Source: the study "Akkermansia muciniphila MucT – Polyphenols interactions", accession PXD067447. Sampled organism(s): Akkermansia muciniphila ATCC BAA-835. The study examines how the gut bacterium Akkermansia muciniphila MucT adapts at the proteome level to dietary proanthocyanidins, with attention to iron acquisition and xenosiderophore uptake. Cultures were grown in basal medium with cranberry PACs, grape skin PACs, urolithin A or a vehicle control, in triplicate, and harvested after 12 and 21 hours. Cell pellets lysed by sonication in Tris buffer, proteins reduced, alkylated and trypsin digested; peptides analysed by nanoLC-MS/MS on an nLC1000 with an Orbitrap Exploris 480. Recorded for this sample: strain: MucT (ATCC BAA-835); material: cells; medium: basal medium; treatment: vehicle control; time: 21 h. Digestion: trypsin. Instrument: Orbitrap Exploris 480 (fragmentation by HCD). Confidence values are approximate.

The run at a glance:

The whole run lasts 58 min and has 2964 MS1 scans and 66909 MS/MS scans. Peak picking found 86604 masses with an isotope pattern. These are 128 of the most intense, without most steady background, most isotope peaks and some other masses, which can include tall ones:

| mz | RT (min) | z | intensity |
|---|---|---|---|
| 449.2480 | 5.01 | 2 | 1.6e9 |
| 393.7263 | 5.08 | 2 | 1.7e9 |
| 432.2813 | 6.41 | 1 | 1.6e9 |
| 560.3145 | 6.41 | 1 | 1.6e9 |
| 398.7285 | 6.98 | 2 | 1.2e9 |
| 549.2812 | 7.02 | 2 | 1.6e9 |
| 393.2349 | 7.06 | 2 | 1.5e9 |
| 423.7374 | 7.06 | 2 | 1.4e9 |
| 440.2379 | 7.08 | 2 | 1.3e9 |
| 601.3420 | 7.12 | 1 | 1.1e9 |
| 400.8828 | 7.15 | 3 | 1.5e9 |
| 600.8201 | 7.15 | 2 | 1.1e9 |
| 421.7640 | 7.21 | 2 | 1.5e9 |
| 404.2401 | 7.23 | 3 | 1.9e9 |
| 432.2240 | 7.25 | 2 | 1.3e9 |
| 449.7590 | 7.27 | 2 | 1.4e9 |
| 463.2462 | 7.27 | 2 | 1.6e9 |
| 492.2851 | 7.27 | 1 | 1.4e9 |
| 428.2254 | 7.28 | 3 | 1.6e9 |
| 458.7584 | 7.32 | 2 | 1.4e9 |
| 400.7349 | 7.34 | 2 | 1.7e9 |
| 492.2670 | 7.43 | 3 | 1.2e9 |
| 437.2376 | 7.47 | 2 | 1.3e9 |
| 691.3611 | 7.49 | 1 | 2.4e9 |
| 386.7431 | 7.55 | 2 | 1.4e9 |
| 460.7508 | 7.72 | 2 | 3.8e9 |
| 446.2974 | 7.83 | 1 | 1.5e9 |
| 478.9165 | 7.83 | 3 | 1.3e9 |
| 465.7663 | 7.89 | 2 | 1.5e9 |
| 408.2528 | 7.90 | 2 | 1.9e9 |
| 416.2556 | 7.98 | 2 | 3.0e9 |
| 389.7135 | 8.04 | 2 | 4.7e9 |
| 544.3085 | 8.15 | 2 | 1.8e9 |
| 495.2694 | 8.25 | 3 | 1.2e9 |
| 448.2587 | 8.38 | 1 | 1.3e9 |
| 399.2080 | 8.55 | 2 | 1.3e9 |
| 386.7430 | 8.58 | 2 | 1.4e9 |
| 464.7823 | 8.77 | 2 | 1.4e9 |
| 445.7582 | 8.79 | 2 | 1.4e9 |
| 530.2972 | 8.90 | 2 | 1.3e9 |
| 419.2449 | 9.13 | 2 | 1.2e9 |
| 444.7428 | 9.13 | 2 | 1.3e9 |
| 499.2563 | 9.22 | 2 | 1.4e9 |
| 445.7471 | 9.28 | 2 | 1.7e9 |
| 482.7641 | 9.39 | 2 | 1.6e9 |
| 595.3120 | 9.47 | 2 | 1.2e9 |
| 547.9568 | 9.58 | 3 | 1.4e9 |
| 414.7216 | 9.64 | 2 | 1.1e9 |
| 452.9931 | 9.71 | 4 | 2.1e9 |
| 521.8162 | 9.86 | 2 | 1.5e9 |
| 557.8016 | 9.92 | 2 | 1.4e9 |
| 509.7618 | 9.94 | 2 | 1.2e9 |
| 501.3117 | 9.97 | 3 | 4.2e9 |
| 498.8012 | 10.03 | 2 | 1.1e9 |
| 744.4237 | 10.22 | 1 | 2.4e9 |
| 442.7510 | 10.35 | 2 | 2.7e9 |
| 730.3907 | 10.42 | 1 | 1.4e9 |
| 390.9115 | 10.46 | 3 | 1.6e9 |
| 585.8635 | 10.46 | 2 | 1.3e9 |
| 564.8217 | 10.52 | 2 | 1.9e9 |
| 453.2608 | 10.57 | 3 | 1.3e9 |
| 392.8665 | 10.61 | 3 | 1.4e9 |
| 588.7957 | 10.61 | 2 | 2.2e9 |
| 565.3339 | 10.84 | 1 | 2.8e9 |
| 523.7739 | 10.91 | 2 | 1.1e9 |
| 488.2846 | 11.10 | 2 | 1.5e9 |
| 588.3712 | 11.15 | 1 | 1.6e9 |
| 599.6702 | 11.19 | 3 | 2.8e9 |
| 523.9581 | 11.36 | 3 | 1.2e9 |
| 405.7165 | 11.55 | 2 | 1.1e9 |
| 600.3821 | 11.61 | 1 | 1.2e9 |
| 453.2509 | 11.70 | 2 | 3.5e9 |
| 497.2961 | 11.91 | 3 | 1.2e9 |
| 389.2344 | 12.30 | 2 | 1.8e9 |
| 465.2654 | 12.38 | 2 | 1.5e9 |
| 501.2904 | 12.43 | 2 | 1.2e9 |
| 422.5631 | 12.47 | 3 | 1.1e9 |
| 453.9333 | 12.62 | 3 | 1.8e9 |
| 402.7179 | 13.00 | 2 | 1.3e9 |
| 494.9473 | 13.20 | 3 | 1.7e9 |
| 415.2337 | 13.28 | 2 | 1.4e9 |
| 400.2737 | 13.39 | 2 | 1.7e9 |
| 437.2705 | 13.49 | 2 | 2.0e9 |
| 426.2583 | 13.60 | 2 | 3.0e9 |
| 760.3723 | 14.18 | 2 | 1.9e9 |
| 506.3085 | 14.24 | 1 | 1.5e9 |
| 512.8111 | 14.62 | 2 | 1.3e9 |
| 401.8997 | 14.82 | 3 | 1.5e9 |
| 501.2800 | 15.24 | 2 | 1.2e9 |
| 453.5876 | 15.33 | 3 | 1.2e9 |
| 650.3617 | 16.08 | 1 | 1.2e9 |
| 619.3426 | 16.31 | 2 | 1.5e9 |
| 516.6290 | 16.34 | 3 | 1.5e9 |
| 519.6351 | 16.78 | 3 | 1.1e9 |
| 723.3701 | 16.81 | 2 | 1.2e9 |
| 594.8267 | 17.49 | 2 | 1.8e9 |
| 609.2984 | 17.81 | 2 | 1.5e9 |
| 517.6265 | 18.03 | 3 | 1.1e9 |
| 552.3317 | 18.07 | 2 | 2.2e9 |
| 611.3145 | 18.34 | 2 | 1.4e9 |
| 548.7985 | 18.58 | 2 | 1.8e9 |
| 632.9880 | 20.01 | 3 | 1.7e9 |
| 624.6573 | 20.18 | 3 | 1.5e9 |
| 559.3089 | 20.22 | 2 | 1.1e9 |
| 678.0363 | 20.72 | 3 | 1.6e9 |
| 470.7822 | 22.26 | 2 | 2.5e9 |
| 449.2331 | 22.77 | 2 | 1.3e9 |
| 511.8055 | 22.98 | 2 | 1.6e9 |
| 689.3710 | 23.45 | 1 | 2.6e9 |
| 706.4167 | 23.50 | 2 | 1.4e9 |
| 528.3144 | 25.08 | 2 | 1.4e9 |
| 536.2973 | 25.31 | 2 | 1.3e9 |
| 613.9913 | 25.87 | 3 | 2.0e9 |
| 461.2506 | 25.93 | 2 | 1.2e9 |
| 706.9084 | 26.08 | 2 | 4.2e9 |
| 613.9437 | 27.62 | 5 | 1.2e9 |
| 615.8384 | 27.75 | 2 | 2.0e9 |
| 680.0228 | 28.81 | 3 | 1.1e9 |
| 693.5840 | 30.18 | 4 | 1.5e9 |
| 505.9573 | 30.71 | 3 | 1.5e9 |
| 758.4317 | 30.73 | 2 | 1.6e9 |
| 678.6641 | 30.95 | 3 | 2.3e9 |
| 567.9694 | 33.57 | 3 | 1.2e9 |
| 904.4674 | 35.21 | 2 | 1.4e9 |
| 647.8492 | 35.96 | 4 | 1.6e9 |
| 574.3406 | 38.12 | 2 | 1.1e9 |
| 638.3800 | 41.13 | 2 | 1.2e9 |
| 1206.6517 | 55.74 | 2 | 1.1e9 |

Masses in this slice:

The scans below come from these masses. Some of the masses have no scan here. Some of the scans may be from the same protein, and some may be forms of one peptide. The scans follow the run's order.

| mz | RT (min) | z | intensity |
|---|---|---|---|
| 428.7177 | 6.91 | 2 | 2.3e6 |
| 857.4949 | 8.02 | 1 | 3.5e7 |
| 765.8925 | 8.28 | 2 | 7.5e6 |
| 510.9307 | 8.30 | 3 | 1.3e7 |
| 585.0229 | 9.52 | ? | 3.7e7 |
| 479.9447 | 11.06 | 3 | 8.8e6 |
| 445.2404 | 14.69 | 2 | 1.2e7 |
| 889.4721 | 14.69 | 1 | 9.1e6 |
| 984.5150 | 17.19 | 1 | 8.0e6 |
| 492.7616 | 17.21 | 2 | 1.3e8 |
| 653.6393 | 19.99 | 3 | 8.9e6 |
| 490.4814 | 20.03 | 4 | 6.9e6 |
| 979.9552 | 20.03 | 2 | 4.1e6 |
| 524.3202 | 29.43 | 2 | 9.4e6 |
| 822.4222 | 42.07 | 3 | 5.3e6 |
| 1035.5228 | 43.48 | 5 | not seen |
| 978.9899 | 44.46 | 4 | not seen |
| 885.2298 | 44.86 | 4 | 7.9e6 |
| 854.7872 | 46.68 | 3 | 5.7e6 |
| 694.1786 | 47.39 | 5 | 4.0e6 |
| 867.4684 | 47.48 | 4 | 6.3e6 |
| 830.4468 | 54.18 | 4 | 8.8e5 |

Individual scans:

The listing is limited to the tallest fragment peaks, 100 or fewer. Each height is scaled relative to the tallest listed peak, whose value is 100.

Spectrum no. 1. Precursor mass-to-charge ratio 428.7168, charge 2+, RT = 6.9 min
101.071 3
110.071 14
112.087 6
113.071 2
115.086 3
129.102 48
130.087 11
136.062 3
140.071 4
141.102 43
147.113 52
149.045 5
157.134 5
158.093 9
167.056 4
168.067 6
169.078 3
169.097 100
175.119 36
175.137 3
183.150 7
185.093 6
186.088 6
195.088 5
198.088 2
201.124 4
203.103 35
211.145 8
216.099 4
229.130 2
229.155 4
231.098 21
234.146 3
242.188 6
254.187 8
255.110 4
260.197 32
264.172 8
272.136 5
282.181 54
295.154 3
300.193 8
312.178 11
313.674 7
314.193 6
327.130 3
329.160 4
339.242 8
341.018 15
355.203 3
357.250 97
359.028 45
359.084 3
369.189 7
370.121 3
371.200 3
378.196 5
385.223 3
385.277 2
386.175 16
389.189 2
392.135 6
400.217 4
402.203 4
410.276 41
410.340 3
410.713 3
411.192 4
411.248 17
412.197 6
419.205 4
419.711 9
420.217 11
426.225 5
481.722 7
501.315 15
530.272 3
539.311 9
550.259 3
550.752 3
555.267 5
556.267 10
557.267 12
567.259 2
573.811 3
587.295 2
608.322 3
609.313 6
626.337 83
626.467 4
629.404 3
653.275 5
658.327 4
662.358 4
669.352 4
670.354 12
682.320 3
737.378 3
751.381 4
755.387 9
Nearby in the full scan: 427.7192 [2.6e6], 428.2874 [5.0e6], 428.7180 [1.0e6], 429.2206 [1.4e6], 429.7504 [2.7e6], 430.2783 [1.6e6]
Proposed sequence: TESNIHR (prob. 99%)
Source protein: Pigment epithelium-derived factor (SERPINF1, Q95121, Bos taurus), a common contaminant
Matched peaks: 175.119 [y1]; 312.178 [y2]; 539.311 [y4]; 626.337 [y5]; 313.674 [y5(2+)]; 755.387 [y6]; 378.196 [y6(2+)]; 231.098 [b2]; 682.320 [b6]; 158.093 [y1-17]; 295.154 [y2-17]; 608.322 [y5-18]; 609.313 [y5-17]; 737.378 [y6-18]; 369.189 [y6-18(2+)]; 203.103 [a2]; 419.711 [parent-18(2+)]; 110.071 [immonium H]; 112.087 [immonium R-17]

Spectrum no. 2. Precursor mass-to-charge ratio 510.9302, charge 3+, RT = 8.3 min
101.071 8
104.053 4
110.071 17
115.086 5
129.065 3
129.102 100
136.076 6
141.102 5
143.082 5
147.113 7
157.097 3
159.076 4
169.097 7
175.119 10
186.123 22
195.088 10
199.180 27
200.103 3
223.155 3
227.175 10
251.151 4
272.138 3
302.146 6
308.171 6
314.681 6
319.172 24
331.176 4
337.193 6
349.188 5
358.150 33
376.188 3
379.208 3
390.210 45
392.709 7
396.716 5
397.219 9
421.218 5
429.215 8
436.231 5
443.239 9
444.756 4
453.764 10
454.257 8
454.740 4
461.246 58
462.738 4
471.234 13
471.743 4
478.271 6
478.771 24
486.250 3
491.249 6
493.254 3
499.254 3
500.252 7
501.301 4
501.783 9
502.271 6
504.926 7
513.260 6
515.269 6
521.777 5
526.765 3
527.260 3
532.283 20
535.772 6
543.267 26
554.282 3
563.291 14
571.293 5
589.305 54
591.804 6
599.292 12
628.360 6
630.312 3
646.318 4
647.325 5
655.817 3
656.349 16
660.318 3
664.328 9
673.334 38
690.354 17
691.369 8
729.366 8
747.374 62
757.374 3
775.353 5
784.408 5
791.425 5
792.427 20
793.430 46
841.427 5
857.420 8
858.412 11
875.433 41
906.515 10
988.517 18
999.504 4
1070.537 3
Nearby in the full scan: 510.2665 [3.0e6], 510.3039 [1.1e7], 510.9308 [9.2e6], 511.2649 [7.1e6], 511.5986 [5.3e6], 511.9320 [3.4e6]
Proposed sequence: GKYGHIQGTGAAAGSR (prob. 99%)
Source protein: Protein translocase subunit SecY (secY, B2UQN0)
Matched peaks: 175.119 [y1]; 319.172 [y3]; 390.210 [y4]; 461.246 [y5]; 532.283 [y6]; 589.305 [y7]; 690.354 [y8]; 747.374 [y9]; 875.433 [y10]; 988.517 [y11]; 563.291 [y12(2+)]; 591.804 [y13(2+)]; 673.334 [y14(2+)]; 186.123 [b2]; 349.188 [b3]; 543.267 [b5]; 272.138 [b5(2+)]; 656.349 [b6]; 784.408 [b7]; 392.709 [b7(2+)]; 841.427 [b8]; 421.218 [b8(2+)]; 471.743 [b9(2+)]; 999.504 [b10]; 500.252 [b10(2+)]; 1070.537 [b11]; 535.772 [b11(2+)]; 571.293 [b12(2+)]; 302.146 [y3-17]; 443.239 [y5-18]; 729.366 [y9-18]; 857.420 [y10-18]; 858.412 [y10-17]; 429.215 [y10-18(2+)]; 486.250 [y11-17(2+)]; 554.282 [y12-18(2+)]; 664.328 [y14-18(2+)]; 169.097 [b2-17]; 331.176 [b3-18]; 462.738 [b9-18(2+)]; 491.249 [b10-18(2+)]; 526.765 [b11-18(2+)]; 527.260 [b11-17(2+)]; 515.269 [a5]; 628.360 [a6]; 504.926 [parent-18(3+)]; 115.086 [int. AA-28]; 129.065 [int. GA]; 143.082 [int. AA]; 159.076 [int. GT]; 195.088 [int. GH]; 200.103 [int. GAA]; 223.155 [int. HI-28]; 251.151 [int. HI]; 308.171 [int. GHI]; 358.150 [int. YGH]; 379.208 [int. HIQ]; 436.231 [int. GHIQ]; 471.234 [int. YGHI]; 101.071 [immonium Q]; 110.071 [immonium H]; 136.076 [immonium Y]

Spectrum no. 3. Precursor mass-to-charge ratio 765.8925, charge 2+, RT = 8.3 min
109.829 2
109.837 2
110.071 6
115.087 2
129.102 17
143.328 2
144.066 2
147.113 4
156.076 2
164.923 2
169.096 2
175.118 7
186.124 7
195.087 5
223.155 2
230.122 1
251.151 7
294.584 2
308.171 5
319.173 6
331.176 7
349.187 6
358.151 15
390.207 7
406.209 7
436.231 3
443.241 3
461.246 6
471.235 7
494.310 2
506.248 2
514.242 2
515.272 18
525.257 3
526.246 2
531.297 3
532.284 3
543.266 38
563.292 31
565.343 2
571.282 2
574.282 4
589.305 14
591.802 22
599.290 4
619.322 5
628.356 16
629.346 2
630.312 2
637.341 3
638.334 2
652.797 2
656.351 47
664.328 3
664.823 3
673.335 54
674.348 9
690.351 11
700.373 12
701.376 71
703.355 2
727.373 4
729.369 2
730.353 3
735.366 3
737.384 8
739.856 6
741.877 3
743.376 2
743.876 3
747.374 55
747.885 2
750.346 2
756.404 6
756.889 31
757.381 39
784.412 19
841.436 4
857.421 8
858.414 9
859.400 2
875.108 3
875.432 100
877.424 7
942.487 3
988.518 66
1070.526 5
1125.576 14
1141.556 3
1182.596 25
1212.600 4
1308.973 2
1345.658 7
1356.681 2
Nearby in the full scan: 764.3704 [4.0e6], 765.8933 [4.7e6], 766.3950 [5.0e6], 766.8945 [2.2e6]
Same neutral mass as scan 2, in a different charge state and at about the same time. Shared peaks include that scan's y7, y8, y9, y10, y11, y12(2+), y13(2+) and y14(2+).
Proposed sequence: GKYGHIQGTGAAAGSR (prob. 99%)
Source protein: Protein translocase subunit SecY (secY, B2UQN0)
Matched peaks: 175.118 [y1]; 319.173 [y3]; 390.207 [y4]; 461.246 [y5]; 532.284 [y6]; 589.305 [y7]; 690.351 [y8]; 747.374 [y9]; 875.432 [y10]; 988.518 [y11]; 1125.576 [y12]; 563.292 [y12(2+)]; 1182.596 [y13]; 591.802 [y13(2+)]; 1345.658 [y14]; 673.335 [y14(2+)]; 737.384 [y15(2+)]; 186.124 [b2]; 349.187 [b3]; 406.209 [b4]; 543.266 [b5]; 656.351 [b6]; 784.412 [b7]; 841.436 [b8]; 942.487 [b9]; 1070.526 [b11]; 1212.600 [b13]; 1356.681 [b15]; 443.241 [y5-18]; 729.369 [y9-18]; 730.353 [y9-17]; 857.421 [y10-18]; 858.414 [y10-17]; 664.328 [y14-18(2+)]; 664.823 [y14-17(2+)]; 169.096 [b2-17]; 331.176 [b3-18]; 525.257 [b5-18]; 526.246 [b5-17]; 638.334 [b6-18]; 515.272 [a5]; 628.356 [a6]; 756.889 [parent-18(2+)]; 757.381 [parent-17(2+)]; 195.087 [int. GH]; 223.155 [int. HI-28]; 251.151 [int. HI]; 308.171 [int. GHI]; 358.151 [int. YGH]; 436.231 [int. GHIQ]; 471.235 [int. YGHI]; 110.071 [immonium H]

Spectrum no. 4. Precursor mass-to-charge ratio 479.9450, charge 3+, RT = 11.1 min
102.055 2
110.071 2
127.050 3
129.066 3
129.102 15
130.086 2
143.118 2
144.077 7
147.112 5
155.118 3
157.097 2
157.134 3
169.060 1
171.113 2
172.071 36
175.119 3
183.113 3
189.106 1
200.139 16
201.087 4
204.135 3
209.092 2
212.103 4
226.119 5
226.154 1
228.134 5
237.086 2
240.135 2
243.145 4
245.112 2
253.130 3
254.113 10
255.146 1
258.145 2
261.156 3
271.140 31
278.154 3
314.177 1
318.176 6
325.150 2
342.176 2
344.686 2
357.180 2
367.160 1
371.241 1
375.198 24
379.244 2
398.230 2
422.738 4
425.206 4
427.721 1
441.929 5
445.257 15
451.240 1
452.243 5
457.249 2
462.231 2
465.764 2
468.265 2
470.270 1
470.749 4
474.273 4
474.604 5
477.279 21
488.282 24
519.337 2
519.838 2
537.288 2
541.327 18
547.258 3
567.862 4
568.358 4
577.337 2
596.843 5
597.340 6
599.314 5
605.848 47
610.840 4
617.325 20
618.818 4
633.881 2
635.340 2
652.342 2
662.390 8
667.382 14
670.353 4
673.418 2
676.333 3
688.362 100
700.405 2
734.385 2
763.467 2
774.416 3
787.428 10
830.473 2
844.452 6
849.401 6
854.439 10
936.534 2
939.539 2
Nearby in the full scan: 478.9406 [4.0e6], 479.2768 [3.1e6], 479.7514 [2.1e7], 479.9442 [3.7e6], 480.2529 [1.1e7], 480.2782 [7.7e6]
Proposed sequence: NLEKPRETVVPR (prob. 99%)
Source protein: Homoserine dehydrogenase (Amuc_1964, B2UNR1)
Matched peaks: 175.119 [y1]; 371.241 [y3]; 700.405 [y6]; 477.279 [y8(2+)]; 541.327 [y9(2+)]; 605.848 [y10(2+)]; 662.390 [y11(2+)]; 441.929 [y11(3+)]; 228.134 [b2]; 357.180 [b3]; 255.146 [y2-17]; 936.534 [y8-17]; 596.843 [y10-18(2+)]; 597.340 [y10-17(2+)]; 200.139 [a2]; 474.273 [parent-17(3+)]; 102.055 [immonium E]; 474.604 [parent-17(3+) isotope]

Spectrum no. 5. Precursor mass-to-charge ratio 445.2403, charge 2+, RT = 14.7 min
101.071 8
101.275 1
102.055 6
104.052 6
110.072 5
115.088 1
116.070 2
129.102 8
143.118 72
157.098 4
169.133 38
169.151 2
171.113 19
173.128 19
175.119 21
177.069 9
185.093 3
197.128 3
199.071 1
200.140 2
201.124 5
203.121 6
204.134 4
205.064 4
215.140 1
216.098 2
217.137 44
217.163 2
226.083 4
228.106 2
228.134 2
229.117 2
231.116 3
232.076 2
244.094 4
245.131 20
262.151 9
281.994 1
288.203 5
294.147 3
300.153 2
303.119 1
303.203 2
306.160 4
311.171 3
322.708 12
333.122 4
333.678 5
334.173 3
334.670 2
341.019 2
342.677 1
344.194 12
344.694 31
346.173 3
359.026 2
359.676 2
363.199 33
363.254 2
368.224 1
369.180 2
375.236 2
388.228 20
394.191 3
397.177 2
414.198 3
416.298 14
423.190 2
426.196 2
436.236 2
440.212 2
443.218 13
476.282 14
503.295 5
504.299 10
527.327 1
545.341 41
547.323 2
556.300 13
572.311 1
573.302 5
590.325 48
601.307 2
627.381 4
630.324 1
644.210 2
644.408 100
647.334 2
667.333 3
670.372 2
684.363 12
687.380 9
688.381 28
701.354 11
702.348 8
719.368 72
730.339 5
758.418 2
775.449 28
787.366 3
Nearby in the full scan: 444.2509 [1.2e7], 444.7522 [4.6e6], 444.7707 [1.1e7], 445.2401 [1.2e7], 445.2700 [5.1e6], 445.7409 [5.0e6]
Proposed sequence: GIENITSR (prob. 99%)
Source protein: Homoserine dehydrogenase (Amuc_1964, B2UNR1)
Matched peaks: 175.119 [y1]; 262.151 [y2]; 363.199 [y3]; 476.282 [y4]; 590.325 [y5]; 719.368 [y6]; 171.113 [b2]; 300.153 [b3]; 414.198 [b4]; 346.173 [y3-17]; 572.311 [y5-18]; 573.302 [y5-17]; 701.354 [y6-18]; 702.348 [y6-17]; 143.118 [a2]; 436.236 [parent-18(2+)]; 102.055 [immonium E]
Looks chimeric with: LMVEKLR, charge 2, m/z 444.77; its peaks: 245.131 [b2]; 288.203 [y2]; 416.298 [y3]; 545.341 [y4]; 644.408 [y5]; 775.449 [y6]

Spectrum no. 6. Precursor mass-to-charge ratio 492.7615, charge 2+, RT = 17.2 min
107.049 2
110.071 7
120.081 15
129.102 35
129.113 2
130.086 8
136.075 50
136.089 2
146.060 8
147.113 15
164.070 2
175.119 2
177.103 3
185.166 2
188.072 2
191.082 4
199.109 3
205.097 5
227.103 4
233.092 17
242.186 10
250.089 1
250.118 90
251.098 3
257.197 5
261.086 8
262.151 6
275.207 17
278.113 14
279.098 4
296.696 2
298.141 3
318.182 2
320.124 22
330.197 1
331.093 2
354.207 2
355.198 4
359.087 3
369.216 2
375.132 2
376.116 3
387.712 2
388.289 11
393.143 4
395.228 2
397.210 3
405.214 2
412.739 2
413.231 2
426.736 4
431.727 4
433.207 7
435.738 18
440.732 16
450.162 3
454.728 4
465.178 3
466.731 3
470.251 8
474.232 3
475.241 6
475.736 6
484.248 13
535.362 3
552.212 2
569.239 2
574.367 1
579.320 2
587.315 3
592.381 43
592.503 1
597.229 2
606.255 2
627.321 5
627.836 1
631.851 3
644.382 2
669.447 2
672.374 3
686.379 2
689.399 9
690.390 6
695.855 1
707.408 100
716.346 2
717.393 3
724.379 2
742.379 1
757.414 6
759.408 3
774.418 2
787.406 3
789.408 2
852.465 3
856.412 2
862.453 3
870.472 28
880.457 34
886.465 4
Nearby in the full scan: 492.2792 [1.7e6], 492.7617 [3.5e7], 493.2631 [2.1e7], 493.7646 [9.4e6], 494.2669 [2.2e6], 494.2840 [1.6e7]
Proposed sequence: NYDGFLKK (prob. 99%)
Source protein: Protein translocase subunit SecY (secY, B2UQN0)
Matched peaks: 147.113 [y1]; 275.207 [y2]; 388.289 [y3]; 535.362 [y4]; 592.381 [y5]; 296.696 [y5(2+)]; 707.408 [y6]; 354.207 [y6(2+)]; 870.472 [y7]; 435.738 [y7(2+)]; 278.113 [b2]; 393.143 [b3]; 450.162 [b4]; 597.229 [b5]; 129.102 [y1-18]; 130.086 [y1-17]; 257.197 [y2-18]; 689.399 [y6-18]; 690.390 [y6-17]; 852.465 [y7-18]; 426.736 [y7-18(2+)]; 261.086 [b2-17]; 375.132 [b3-18]; 376.116 [b3-17]; 250.118 [a2]; 569.239 [a5]; 484.248 [parent-17(2+)]; 177.103 [int. GF-28]; 205.097 [int. GF]; 242.186 [int. LK]; 279.098 [int. YD]; 318.182 [int. GFL]; 320.124 [int. DGF]; 433.207 [int. DGFL]; 120.081 [immonium F]; 136.075 [immonium Y]

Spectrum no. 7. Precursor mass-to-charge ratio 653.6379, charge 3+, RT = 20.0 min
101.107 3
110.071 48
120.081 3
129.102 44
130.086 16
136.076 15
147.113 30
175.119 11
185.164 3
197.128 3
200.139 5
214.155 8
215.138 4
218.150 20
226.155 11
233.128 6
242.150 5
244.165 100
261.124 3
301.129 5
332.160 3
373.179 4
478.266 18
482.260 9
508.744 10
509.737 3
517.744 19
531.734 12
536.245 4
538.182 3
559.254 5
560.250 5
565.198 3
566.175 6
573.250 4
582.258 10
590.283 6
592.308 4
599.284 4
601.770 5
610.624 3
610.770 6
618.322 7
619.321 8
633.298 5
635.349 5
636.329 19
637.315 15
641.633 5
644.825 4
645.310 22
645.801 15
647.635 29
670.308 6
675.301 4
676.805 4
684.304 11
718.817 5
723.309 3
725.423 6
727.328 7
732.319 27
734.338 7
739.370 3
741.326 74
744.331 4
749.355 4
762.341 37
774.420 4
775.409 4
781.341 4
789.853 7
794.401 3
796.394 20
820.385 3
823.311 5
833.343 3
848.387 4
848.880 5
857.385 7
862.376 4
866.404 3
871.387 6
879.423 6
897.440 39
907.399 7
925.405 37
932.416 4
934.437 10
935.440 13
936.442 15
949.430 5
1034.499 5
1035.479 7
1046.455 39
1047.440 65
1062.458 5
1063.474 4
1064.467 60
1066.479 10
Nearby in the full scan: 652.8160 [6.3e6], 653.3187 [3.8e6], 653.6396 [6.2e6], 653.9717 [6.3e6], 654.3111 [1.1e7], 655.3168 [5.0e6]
Proposed sequence: ESRYPEYHTGFNPYAK (prob. 99%)
Source protein: Homoserine dehydrogenase (Amuc_1964, B2UNR1)
Matched peaks: 147.113 [y1]; 218.150 [y2]; 478.266 [y4]; 592.308 [y5]; 739.370 [y6]; 796.394 [y7]; 897.440 [y8]; 1034.499 [y9]; 599.284 [y10(2+)]; 610.624 [y15(3+)]; 373.179 [b3]; 536.245 [b4]; 633.298 [b5]; 762.341 [b6]; 925.405 [b7]; 1062.458 [b8]; 531.734 [b8(2+)]; 582.258 [b9(2+)]; 610.770 [b10(2+)]; 684.304 [b11(2+)]; 741.326 [b12(2+)]; 789.853 [b13(2+)]; 871.387 [b14(2+)]; 129.102 [y1-18]; 130.086 [y1-17]; 200.139 [y2-18]; 508.744 [y9-18(2+)]; 590.283 [y10-18(2+)]; 744.331 [b6-18]; 907.399 [b7-18]; 573.250 [b9-18(2+)]; 601.770 [b10-18(2+)]; 675.301 [b11-18(2+)]; 732.319 [b12-18(2+)]; 781.341 [b13-17(2+)]; 862.376 [b14-18(2+)]; 647.635 [parent-18(3+)]; 233.128 [int. YP-28]; 261.124 [int. YP]; 301.129 [int. YH]; 332.160 [int. PYA]; 101.107 [immonium K]; 110.071 [immonium H]; 120.081 [immonium F]; 136.076 [immonium Y]

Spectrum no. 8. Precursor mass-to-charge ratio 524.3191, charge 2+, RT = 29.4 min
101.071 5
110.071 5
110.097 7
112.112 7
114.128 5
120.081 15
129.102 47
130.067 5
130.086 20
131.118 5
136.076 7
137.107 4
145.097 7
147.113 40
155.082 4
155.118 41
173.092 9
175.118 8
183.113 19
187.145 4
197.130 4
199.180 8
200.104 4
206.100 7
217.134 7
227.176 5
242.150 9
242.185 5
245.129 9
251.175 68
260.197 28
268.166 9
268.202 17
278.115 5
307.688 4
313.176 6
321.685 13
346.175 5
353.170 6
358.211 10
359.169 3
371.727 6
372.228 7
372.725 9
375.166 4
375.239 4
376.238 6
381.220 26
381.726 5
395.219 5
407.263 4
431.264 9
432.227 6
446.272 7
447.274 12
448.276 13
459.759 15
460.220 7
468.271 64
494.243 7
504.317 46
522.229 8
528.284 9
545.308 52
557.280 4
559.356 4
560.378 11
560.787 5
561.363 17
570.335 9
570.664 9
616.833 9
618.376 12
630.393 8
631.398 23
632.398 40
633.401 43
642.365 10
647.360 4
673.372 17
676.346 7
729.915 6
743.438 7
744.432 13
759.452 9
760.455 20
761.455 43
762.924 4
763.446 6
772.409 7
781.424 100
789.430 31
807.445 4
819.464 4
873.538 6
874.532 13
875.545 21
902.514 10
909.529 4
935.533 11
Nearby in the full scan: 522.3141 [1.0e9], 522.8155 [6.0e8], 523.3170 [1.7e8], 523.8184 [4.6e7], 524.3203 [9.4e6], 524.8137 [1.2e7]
Proposed sequence: no peptide assigned

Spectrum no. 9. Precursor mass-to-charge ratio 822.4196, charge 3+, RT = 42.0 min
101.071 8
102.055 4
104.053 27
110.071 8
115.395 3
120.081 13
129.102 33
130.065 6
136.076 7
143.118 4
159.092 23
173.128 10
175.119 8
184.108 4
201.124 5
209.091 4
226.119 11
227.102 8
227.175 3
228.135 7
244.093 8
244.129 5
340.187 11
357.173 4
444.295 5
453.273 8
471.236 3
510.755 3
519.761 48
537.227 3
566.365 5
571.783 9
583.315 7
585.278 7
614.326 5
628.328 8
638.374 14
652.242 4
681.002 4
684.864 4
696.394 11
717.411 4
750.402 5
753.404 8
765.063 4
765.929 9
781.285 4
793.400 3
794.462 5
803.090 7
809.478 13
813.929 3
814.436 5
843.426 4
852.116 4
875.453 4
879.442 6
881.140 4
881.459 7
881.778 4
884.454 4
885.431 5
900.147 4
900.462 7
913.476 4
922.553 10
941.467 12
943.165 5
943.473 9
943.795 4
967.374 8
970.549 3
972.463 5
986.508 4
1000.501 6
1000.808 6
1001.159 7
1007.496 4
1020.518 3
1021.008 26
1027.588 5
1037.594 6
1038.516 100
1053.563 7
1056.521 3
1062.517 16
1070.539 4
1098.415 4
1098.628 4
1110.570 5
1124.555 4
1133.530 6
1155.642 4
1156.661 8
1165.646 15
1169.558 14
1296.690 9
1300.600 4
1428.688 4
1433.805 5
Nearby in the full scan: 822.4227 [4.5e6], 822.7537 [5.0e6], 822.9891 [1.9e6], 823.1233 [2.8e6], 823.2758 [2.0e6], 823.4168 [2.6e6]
Proposed sequence: DKPELILLDQMMPGMDGHGVLR (prob. 99%)
Source protein: Two component transcriptional regulator, winged helix family (Amuc_1110, B2UR51)
Matched peaks: 175.119 [y1]; 444.295 [y4]; 638.374 [y6]; 753.404 [y7]; 884.454 [y8]; 941.467 [y9]; 471.236 [y9(2+)]; 1038.516 [y10]; 519.761 [y10(2+)]; 1169.558 [y11]; 585.278 [y11(2+)]; 1300.600 [y12]; 885.431 [y16(2+)]; 244.129 [b2]; 583.315 [b5]; 696.394 [b6]; 809.478 [b7]; 922.553 [b8]; 1037.594 [b9]; 1165.646 [b10]; 1296.690 [b11]; 1020.518 [y10-18]; 510.755 [y10-18(2+)]; 226.119 [b2-18]; 227.102 [b2-17]; 340.187 [b6-17(2+)]; 453.273 [b8-17(2+)]; 227.175 [int. LI]; 244.093 [int. DQ]; 101.071 [immonium Q]; 102.055 [immonium E]; 104.053 [immonium M]; 110.071 [immonium H]

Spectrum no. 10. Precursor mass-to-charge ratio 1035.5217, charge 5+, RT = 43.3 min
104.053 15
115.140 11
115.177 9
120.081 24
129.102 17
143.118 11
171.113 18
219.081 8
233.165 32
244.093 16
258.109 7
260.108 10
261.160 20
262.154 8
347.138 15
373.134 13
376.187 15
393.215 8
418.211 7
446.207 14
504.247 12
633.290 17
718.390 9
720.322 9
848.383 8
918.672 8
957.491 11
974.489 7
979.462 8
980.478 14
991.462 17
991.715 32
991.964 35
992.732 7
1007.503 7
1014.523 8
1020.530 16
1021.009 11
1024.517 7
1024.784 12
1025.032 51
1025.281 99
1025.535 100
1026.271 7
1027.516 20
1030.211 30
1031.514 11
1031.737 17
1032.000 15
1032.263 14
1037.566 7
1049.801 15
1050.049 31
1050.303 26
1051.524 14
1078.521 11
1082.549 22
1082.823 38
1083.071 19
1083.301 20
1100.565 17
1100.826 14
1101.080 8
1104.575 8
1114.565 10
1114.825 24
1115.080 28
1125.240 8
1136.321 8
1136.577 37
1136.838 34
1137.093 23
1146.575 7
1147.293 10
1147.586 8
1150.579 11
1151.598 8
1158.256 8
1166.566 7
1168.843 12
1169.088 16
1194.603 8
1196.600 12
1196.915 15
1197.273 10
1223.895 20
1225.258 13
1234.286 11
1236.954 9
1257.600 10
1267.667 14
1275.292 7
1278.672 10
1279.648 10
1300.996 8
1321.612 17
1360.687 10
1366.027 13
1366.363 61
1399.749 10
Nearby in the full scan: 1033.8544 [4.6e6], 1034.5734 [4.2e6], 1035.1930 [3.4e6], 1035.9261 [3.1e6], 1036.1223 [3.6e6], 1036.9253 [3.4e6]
Proposed sequence: no peptide assigned

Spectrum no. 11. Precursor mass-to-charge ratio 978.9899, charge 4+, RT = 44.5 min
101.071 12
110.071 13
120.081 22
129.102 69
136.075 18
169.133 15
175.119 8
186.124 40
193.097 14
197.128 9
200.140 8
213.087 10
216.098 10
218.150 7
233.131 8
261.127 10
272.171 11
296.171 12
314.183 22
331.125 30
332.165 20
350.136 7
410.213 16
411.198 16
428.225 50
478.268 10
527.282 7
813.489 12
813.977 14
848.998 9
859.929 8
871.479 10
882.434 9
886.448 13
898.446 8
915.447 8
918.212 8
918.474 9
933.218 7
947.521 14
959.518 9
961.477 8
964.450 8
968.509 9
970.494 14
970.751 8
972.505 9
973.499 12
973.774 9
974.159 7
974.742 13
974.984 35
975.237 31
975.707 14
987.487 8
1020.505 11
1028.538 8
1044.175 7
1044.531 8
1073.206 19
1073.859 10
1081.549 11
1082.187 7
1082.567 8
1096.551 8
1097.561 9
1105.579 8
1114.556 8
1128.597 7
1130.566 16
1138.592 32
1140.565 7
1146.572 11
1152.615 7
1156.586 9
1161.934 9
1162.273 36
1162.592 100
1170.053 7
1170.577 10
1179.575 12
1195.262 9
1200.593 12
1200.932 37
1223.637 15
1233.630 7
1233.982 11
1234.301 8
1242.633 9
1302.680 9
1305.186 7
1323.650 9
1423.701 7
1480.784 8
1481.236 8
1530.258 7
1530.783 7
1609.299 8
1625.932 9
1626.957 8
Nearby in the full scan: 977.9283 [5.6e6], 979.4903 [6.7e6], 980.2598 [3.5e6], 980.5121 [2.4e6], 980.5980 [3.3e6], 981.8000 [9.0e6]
Proposed sequence: GAGKNPTASAVISDIITAMRESRYPEYHTGFNPYAK (prob. 60%)
Source protein: Homoserine dehydrogenase (Amuc_1964, B2UNR1), if the peptide is right
Matched peaks: 218.150 [y2]; 478.268 [y4]; 915.447 [y15(2+)]; 1423.701 [y24(2+)]; 1096.551 [y29(3+)]; 1162.592 [y31(3+)]; 1200.593 [y32(3+)]; 314.183 [b4]; 428.225 [b5]; 129.102 [y1-18]; 200.140 [y2-18]; 1179.575 [y10-18]; 296.171 [b4-18]; 410.213 [b5-18]; 411.198 [b5-17]; 101.071 [a2]; 974.742 [parent-17(4+)]; 527.282 [int. PTASAV]; 110.071 [immonium H]; 120.081 [immonium F]; 136.075 [immonium Y]; 1200.932 [y32(3+) isotope]

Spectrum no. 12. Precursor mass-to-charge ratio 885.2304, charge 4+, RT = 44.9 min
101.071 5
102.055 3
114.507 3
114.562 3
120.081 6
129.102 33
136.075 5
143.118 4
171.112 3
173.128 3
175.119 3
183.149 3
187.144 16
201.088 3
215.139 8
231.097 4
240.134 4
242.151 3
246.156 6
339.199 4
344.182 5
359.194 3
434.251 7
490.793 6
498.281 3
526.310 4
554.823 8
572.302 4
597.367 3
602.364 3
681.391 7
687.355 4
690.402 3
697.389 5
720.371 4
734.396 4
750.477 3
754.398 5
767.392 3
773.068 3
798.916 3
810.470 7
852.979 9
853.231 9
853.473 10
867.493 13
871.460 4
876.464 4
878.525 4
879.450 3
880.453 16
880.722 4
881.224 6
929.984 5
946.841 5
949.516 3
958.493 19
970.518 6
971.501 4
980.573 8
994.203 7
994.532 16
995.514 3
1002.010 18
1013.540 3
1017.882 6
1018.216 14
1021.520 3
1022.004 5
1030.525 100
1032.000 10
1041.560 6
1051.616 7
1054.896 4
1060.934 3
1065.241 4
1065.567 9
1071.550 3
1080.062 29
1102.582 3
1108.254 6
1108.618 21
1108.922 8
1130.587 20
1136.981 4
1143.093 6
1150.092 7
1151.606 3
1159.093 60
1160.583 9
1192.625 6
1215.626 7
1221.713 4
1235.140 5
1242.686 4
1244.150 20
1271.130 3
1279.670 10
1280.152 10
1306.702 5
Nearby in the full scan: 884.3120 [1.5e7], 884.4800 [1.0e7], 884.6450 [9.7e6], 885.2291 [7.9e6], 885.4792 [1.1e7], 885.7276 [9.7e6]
Proposed sequence: TEKPIQLGLAGLGTVGSGVYETLC[Propionamide]RNHALLEAR (prob. 60%)
Source protein: Homoserine dehydrogenase (Amuc_1964, B2UNR1), if the peptide is right
Matched peaks: 175.119 [y1]; 246.156 [y2]; 734.396 [y12(2+)]; 798.916 [y13(2+)]; 880.453 [y14(2+)]; 929.984 [y15(2+)]; 958.493 [y16(2+)]; 1002.010 [y17(2+)]; 1030.525 [y18(2+)]; 687.355 [y18(3+)]; 1080.062 [y19(2+)]; 720.371 [y19(3+)]; 1130.587 [y20(2+)]; 1159.093 [y21(2+)]; 773.068 [y21(3+)]; 1215.626 [y22(2+)]; 1244.150 [y23(2+)]; 1279.670 [y24(2+)]; 231.097 [b2]; 359.194 [b3]; 697.389 [b6]; 810.470 [b7]; 867.493 [b8]; 434.251 [b8(2+)]; 980.573 [b9]; 490.793 [b9(2+)]; 1051.616 [b10]; 526.310 [b10(2+)]; 554.823 [b11(2+)]; 1221.713 [b12]; 690.402 [b14(2+)]; 1021.520 [y18-18(2+)]; 1022.004 [y18-17(2+)]; 1071.550 [y19-17(2+)]; 1150.092 [y21-18(2+)]; 1235.140 [y23-18(2+)]; 1271.130 [y24-17(2+)]; 602.364 [b12-18(2+)]; 681.391 [b14-18(2+)]; 880.722 [parent-18(4+)]; 143.118 [int. LG-28]; 171.112 [int. LG]; 187.144 [int. TL-28]; 201.088 [int. EA]; 215.139 [int. TL]; 242.151 [int. IQ]; 344.182 [int. ETL]; 101.071 [immonium Q]; 102.055 [immonium E]; 136.075 [immonium Y]

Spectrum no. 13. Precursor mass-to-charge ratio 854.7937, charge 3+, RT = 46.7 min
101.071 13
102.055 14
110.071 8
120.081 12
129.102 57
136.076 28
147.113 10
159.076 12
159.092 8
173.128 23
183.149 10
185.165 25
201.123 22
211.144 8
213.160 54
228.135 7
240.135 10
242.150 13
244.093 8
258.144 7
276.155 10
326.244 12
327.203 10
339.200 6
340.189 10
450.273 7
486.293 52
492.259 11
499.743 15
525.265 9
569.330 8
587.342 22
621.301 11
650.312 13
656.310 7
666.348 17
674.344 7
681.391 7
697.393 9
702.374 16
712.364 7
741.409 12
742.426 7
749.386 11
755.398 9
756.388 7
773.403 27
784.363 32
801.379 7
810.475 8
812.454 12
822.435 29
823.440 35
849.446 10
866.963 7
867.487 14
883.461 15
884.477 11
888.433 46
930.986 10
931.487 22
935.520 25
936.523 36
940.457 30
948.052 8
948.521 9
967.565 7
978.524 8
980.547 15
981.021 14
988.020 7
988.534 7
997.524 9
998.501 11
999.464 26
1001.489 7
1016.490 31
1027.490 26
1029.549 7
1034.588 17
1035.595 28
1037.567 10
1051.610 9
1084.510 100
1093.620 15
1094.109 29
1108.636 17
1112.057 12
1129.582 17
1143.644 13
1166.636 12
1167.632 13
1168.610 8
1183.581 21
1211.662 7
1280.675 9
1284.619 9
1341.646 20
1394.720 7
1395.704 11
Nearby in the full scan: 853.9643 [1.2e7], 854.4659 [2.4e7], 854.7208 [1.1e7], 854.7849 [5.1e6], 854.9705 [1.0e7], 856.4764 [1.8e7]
Proposed sequence: TEKPIQLGLAGLGTVGSGVYETLCR (prob. 99%)
Source protein: Homoserine dehydrogenase (Amuc_1964, B2UNR1)
Matched peaks: 492.259 [y4]; 621.301 [y5]; 784.363 [y6]; 940.457 [y8]; 1027.490 [y9]; 1084.510 [y10]; 1183.581 [y11]; 1284.619 [y12]; 1341.646 [y13]; 756.388 [y15(2+)]; 997.524 [y20(2+)]; 1166.636 [y23(2+)]; 569.330 [b5]; 697.393 [b6]; 810.475 [b7]; 867.487 [b8]; 1051.610 [b10]; 1108.636 [b11]; 988.534 [y20-18(2+)]; 340.189 [b6-18(2+)]; 1034.588 [b10-17]; 681.391 [b14-18(2+)]; 228.135 [int. GLG]; 240.135 [int. GTV-18]; 242.150 [int. GLA]; 258.144 [int. GTV]; 339.200 [int. PIQ]; 101.071 [immonium Q]; 102.055 [immonium E]; 136.076 [immonium Y]
Looks chimeric with: VLIPTKLSDVAANTLKTAGYEVIQDADTPLEK, charge 4, m/z 854.22; its peaks: 147.113 [y1]; 213.160 [b2]; 276.155 [y2]; 326.244 [b3]; 486.293 [y4]; 587.342 [y5]; 773.403 [y7]; 888.433 [y8]; 1016.490 [y9]

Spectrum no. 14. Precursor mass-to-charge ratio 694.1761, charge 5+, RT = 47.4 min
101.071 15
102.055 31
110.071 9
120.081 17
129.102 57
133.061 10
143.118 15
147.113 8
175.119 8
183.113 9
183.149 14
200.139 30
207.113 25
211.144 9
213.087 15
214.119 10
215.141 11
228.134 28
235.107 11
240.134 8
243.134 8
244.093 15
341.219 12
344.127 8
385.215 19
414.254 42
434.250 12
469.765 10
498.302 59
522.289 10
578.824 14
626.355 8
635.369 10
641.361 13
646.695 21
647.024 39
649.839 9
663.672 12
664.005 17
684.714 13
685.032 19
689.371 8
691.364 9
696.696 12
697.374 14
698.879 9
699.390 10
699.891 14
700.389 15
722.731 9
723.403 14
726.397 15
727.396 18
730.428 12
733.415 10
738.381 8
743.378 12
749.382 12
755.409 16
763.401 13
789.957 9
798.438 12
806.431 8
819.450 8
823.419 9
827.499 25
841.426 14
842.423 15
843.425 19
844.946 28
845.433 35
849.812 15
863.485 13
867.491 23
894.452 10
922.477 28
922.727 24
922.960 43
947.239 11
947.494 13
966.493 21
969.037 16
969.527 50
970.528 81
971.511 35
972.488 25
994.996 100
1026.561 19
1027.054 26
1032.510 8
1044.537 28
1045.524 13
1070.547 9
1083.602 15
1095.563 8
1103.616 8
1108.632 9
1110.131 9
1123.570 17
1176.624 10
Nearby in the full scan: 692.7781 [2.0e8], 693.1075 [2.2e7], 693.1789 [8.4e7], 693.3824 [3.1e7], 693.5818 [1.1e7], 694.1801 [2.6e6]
Proposed sequence: TEKPIQLGLAGLGTVGSGVYETLCRNHALLEAR (prob. 90%)
Source protein: Homoserine dehydrogenase (Amuc_1964, B2UNR1)
Matched peaks: 175.119 [y1]; 698.879 [y12(2+)]; 763.401 [y13(2+)]; 894.452 [y15(2+)]; 922.960 [y16(2+)]; 966.493 [y17(2+)]; 994.996 [y18(2+)]; 663.672 [y18(3+)]; 1044.537 [y19(2+)]; 696.696 [y19(3+)]; 1123.570 [y21(2+)]; 749.382 [y21(3+)]; 867.491 [b8]; 434.250 [b8(2+)]; 1108.632 [b11]; 213.087 [b2-18]; 1027.054 [b21-18(2+)]; 228.134 [int. GLG]; 101.071 [immonium Q]; 102.055 [immonium E]; 110.071 [immonium H]; 664.005 [y18(3+) isotope]

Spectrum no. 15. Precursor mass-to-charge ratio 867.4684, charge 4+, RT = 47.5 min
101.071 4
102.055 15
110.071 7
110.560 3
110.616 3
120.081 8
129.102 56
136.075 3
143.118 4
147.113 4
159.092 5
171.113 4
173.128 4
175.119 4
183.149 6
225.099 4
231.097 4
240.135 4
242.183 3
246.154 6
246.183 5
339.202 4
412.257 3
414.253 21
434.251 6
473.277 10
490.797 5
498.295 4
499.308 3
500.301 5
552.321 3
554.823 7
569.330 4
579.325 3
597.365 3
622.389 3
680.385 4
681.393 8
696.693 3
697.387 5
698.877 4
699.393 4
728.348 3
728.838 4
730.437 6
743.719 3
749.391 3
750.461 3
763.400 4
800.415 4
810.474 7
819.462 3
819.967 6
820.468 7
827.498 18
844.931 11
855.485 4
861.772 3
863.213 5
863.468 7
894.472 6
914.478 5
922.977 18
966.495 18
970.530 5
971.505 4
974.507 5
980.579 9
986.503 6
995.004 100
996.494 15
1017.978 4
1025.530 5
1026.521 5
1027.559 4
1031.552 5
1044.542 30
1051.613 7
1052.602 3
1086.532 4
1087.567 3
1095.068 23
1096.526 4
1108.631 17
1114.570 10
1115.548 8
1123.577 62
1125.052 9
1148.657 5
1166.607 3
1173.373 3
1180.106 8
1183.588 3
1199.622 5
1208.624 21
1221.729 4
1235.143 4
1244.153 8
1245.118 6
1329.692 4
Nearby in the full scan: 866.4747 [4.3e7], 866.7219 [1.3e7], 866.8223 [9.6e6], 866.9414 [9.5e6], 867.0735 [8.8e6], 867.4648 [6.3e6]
The same neutral mass as scan 14, in a different charge state and at about the same time. The peaks in common include scan 14's y15(2+), y16(2+), y17(2+), y18(2+), y19(2+), y19(3+), y21(2+) and y21(3+).
Proposed sequence: TEKPIQLGLAGLGTVGSGVYETLCRNHALLEAR (prob. 99%)
Source protein: Homoserine dehydrogenase (Amuc_1964, B2UNR1)
Matched peaks: 175.119 [y1]; 246.154 [y2]; 698.877 [y12(2+)]; 763.400 [y13(2+)]; 844.931 [y14(2+)]; 894.472 [y15(2+)]; 922.977 [y16(2+)]; 966.495 [y17(2+)]; 995.004 [y18(2+)]; 1044.542 [y19(2+)]; 696.693 [y19(3+)]; 1095.068 [y20(2+)]; 1123.577 [y21(2+)]; 749.391 [y21(3+)]; 1180.106 [y22(2+)]; 1208.624 [y23(2+)]; 1244.153 [y24(2+)]; 231.097 [b2]; 569.330 [b5]; 697.387 [b6]; 810.474 [b7]; 434.251 [b8(2+)]; 980.579 [b9]; 490.797 [b9(2+)]; 1051.613 [b10]; 1108.631 [b11]; 554.823 [b11(2+)]; 1221.729 [b12]; 1329.692 [b26(2+)]; 1031.552 [b30(3+)]; 914.478 [y16-17(2+)]; 986.503 [y18-17(2+)]; 1086.532 [y20-17(2+)]; 1114.570 [y21-18(2+)]; 1199.622 [y23-18(2+)]; 1235.143 [y24-18(2+)]; 681.393 [b14-18(2+)]; 1027.559 [b21-17(2+)]; 863.213 [parent-17(4+)]; 143.118 [int. LG-28]; 171.113 [int. LG]; 339.202 [int. PIQ]; 412.257 [int. IQLG]; 622.389 [int. PIQLGL]; 101.071 [immonium Q]; 102.055 [immonium E]; 110.071 [immonium H]; 136.075 [immonium Y]; 863.468 [parent-17(4+) isotope]

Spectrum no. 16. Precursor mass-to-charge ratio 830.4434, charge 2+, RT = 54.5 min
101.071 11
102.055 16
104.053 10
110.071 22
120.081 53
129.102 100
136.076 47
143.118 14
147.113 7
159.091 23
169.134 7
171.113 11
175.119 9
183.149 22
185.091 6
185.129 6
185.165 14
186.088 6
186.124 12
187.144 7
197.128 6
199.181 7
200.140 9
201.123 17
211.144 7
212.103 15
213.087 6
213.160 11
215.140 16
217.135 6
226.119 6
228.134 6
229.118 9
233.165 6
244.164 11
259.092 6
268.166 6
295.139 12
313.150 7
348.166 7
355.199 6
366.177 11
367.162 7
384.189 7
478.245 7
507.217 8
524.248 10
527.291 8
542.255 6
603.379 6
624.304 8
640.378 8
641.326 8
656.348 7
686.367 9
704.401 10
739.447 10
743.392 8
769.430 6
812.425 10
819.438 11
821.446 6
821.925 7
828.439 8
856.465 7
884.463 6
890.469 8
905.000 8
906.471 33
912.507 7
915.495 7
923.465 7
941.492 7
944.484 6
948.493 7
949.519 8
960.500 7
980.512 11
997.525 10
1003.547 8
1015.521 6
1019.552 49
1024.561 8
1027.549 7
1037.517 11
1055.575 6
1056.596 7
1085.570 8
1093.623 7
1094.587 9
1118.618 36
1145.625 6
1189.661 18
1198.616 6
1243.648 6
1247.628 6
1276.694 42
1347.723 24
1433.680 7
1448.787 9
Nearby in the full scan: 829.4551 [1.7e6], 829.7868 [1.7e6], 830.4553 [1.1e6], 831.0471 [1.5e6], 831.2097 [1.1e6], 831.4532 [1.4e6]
Proposed sequence: NPTASAVISDIITAMR (prob. 99%)
Source protein: Homoserine dehydrogenase (Amuc_1964, B2UNR1)
Matched peaks: 175.119 [y1]; 478.245 [y4]; 704.401 [y6]; 819.438 [y7]; 906.471 [y8]; 1019.552 [y9]; 1118.618 [y10]; 1189.661 [y11]; 1276.694 [y12]; 1347.723 [y13]; 1448.787 [y14]; 212.103 [b2]; 313.150 [b3]; 384.189 [b4]; 542.255 [b6]; 641.326 [b7]; 295.139 [b3-18]; 366.177 [b4-18]; 367.162 [b4-17]; 524.248 [b6-18]; 624.304 [b7-17]; 821.446 [parent-18(2+)]; 821.925 [parent-17(2+)]; 104.053 [immonium M]

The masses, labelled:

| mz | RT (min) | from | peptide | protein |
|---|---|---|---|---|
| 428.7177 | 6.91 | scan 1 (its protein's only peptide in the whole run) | TESNIHR | SERPINF1 of Bos taurus, a contaminant (rests on one peptide) |
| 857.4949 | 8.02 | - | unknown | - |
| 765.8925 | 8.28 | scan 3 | GKYGHIQGTGAAAGSR | secY |
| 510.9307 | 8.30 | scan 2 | GKYGHIQGTGAAAGSR | secY |
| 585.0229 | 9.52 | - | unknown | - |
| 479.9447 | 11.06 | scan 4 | NLEKPRETVVPR | Homoserine dehydrogenase (B2UNR1) |
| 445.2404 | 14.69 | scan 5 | GIENITSR | Homoserine dehydrogenase (B2UNR1) |
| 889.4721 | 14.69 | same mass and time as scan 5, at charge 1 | GIENITSR | Homoserine dehydrogenase (B2UNR1) |
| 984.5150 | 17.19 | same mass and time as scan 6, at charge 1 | NYDGFLKK | secY |
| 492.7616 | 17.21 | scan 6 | NYDGFLKK | secY |
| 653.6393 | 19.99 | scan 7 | ESRYPEYHTGFNPYAK | Homoserine dehydrogenase (B2UNR1) |
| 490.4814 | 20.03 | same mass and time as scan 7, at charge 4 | ESRYPEYHTGFNPYAK | Homoserine dehydrogenase (B2UNR1) |
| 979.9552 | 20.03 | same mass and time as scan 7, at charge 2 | ESRYPEYHTGFNPYAK | Homoserine dehydrogenase (B2UNR1) |
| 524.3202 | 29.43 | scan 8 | unknown | - |
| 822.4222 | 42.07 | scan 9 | DKPELILLDQMMPGMDGHGVLR | Two component transcriptional regulator, winged helix family (B2UR51) |
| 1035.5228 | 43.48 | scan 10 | unknown | - |
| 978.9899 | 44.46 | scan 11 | GAGKNPTASAVISDIITAMRESRYPEYHTGFNPYAK (uncertain) | Homoserine dehydrogenase (B2UNR1), if the peptide is right |
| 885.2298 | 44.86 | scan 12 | TEKPIQLGLAGLGTVGSGVYETLC[Propionamide]RNHALLEAR (uncertain) | Homoserine dehydrogenase (B2UNR1), if the peptide is right |
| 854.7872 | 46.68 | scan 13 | TEKPIQLGLAGLGTVGSGVYETLCR | Homoserine dehydrogenase (B2UNR1) |
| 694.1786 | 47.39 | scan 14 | TEKPIQLGLAGLGTVGSGVYETLCRNHALLEAR | Homoserine dehydrogenase (B2UNR1) |
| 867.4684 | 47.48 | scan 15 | TEKPIQLGLAGLGTVGSGVYETLCRNHALLEAR | Homoserine dehydrogenase (B2UNR1) |
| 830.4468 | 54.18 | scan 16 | NPTASAVISDIITAMR | Homoserine dehydrogenase (B2UNR1) |

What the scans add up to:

- Scans 2, 3 and 6: 2 peptides of Protein translocase subunit SecY (secY, B2UQN0). These scans cover residues 449-456 and 461-476 of its 500 residues.
- Scans 4, 5, 7, 13, 14, 15 and 16: 6 peptides of Homoserine dehydrogenase (Amuc_1964, B2UNR1). These scans cover residues 2-34, 48-59, 229-236 and 309-340 of its 442 residues. Scans 11 and 12 may belong here too.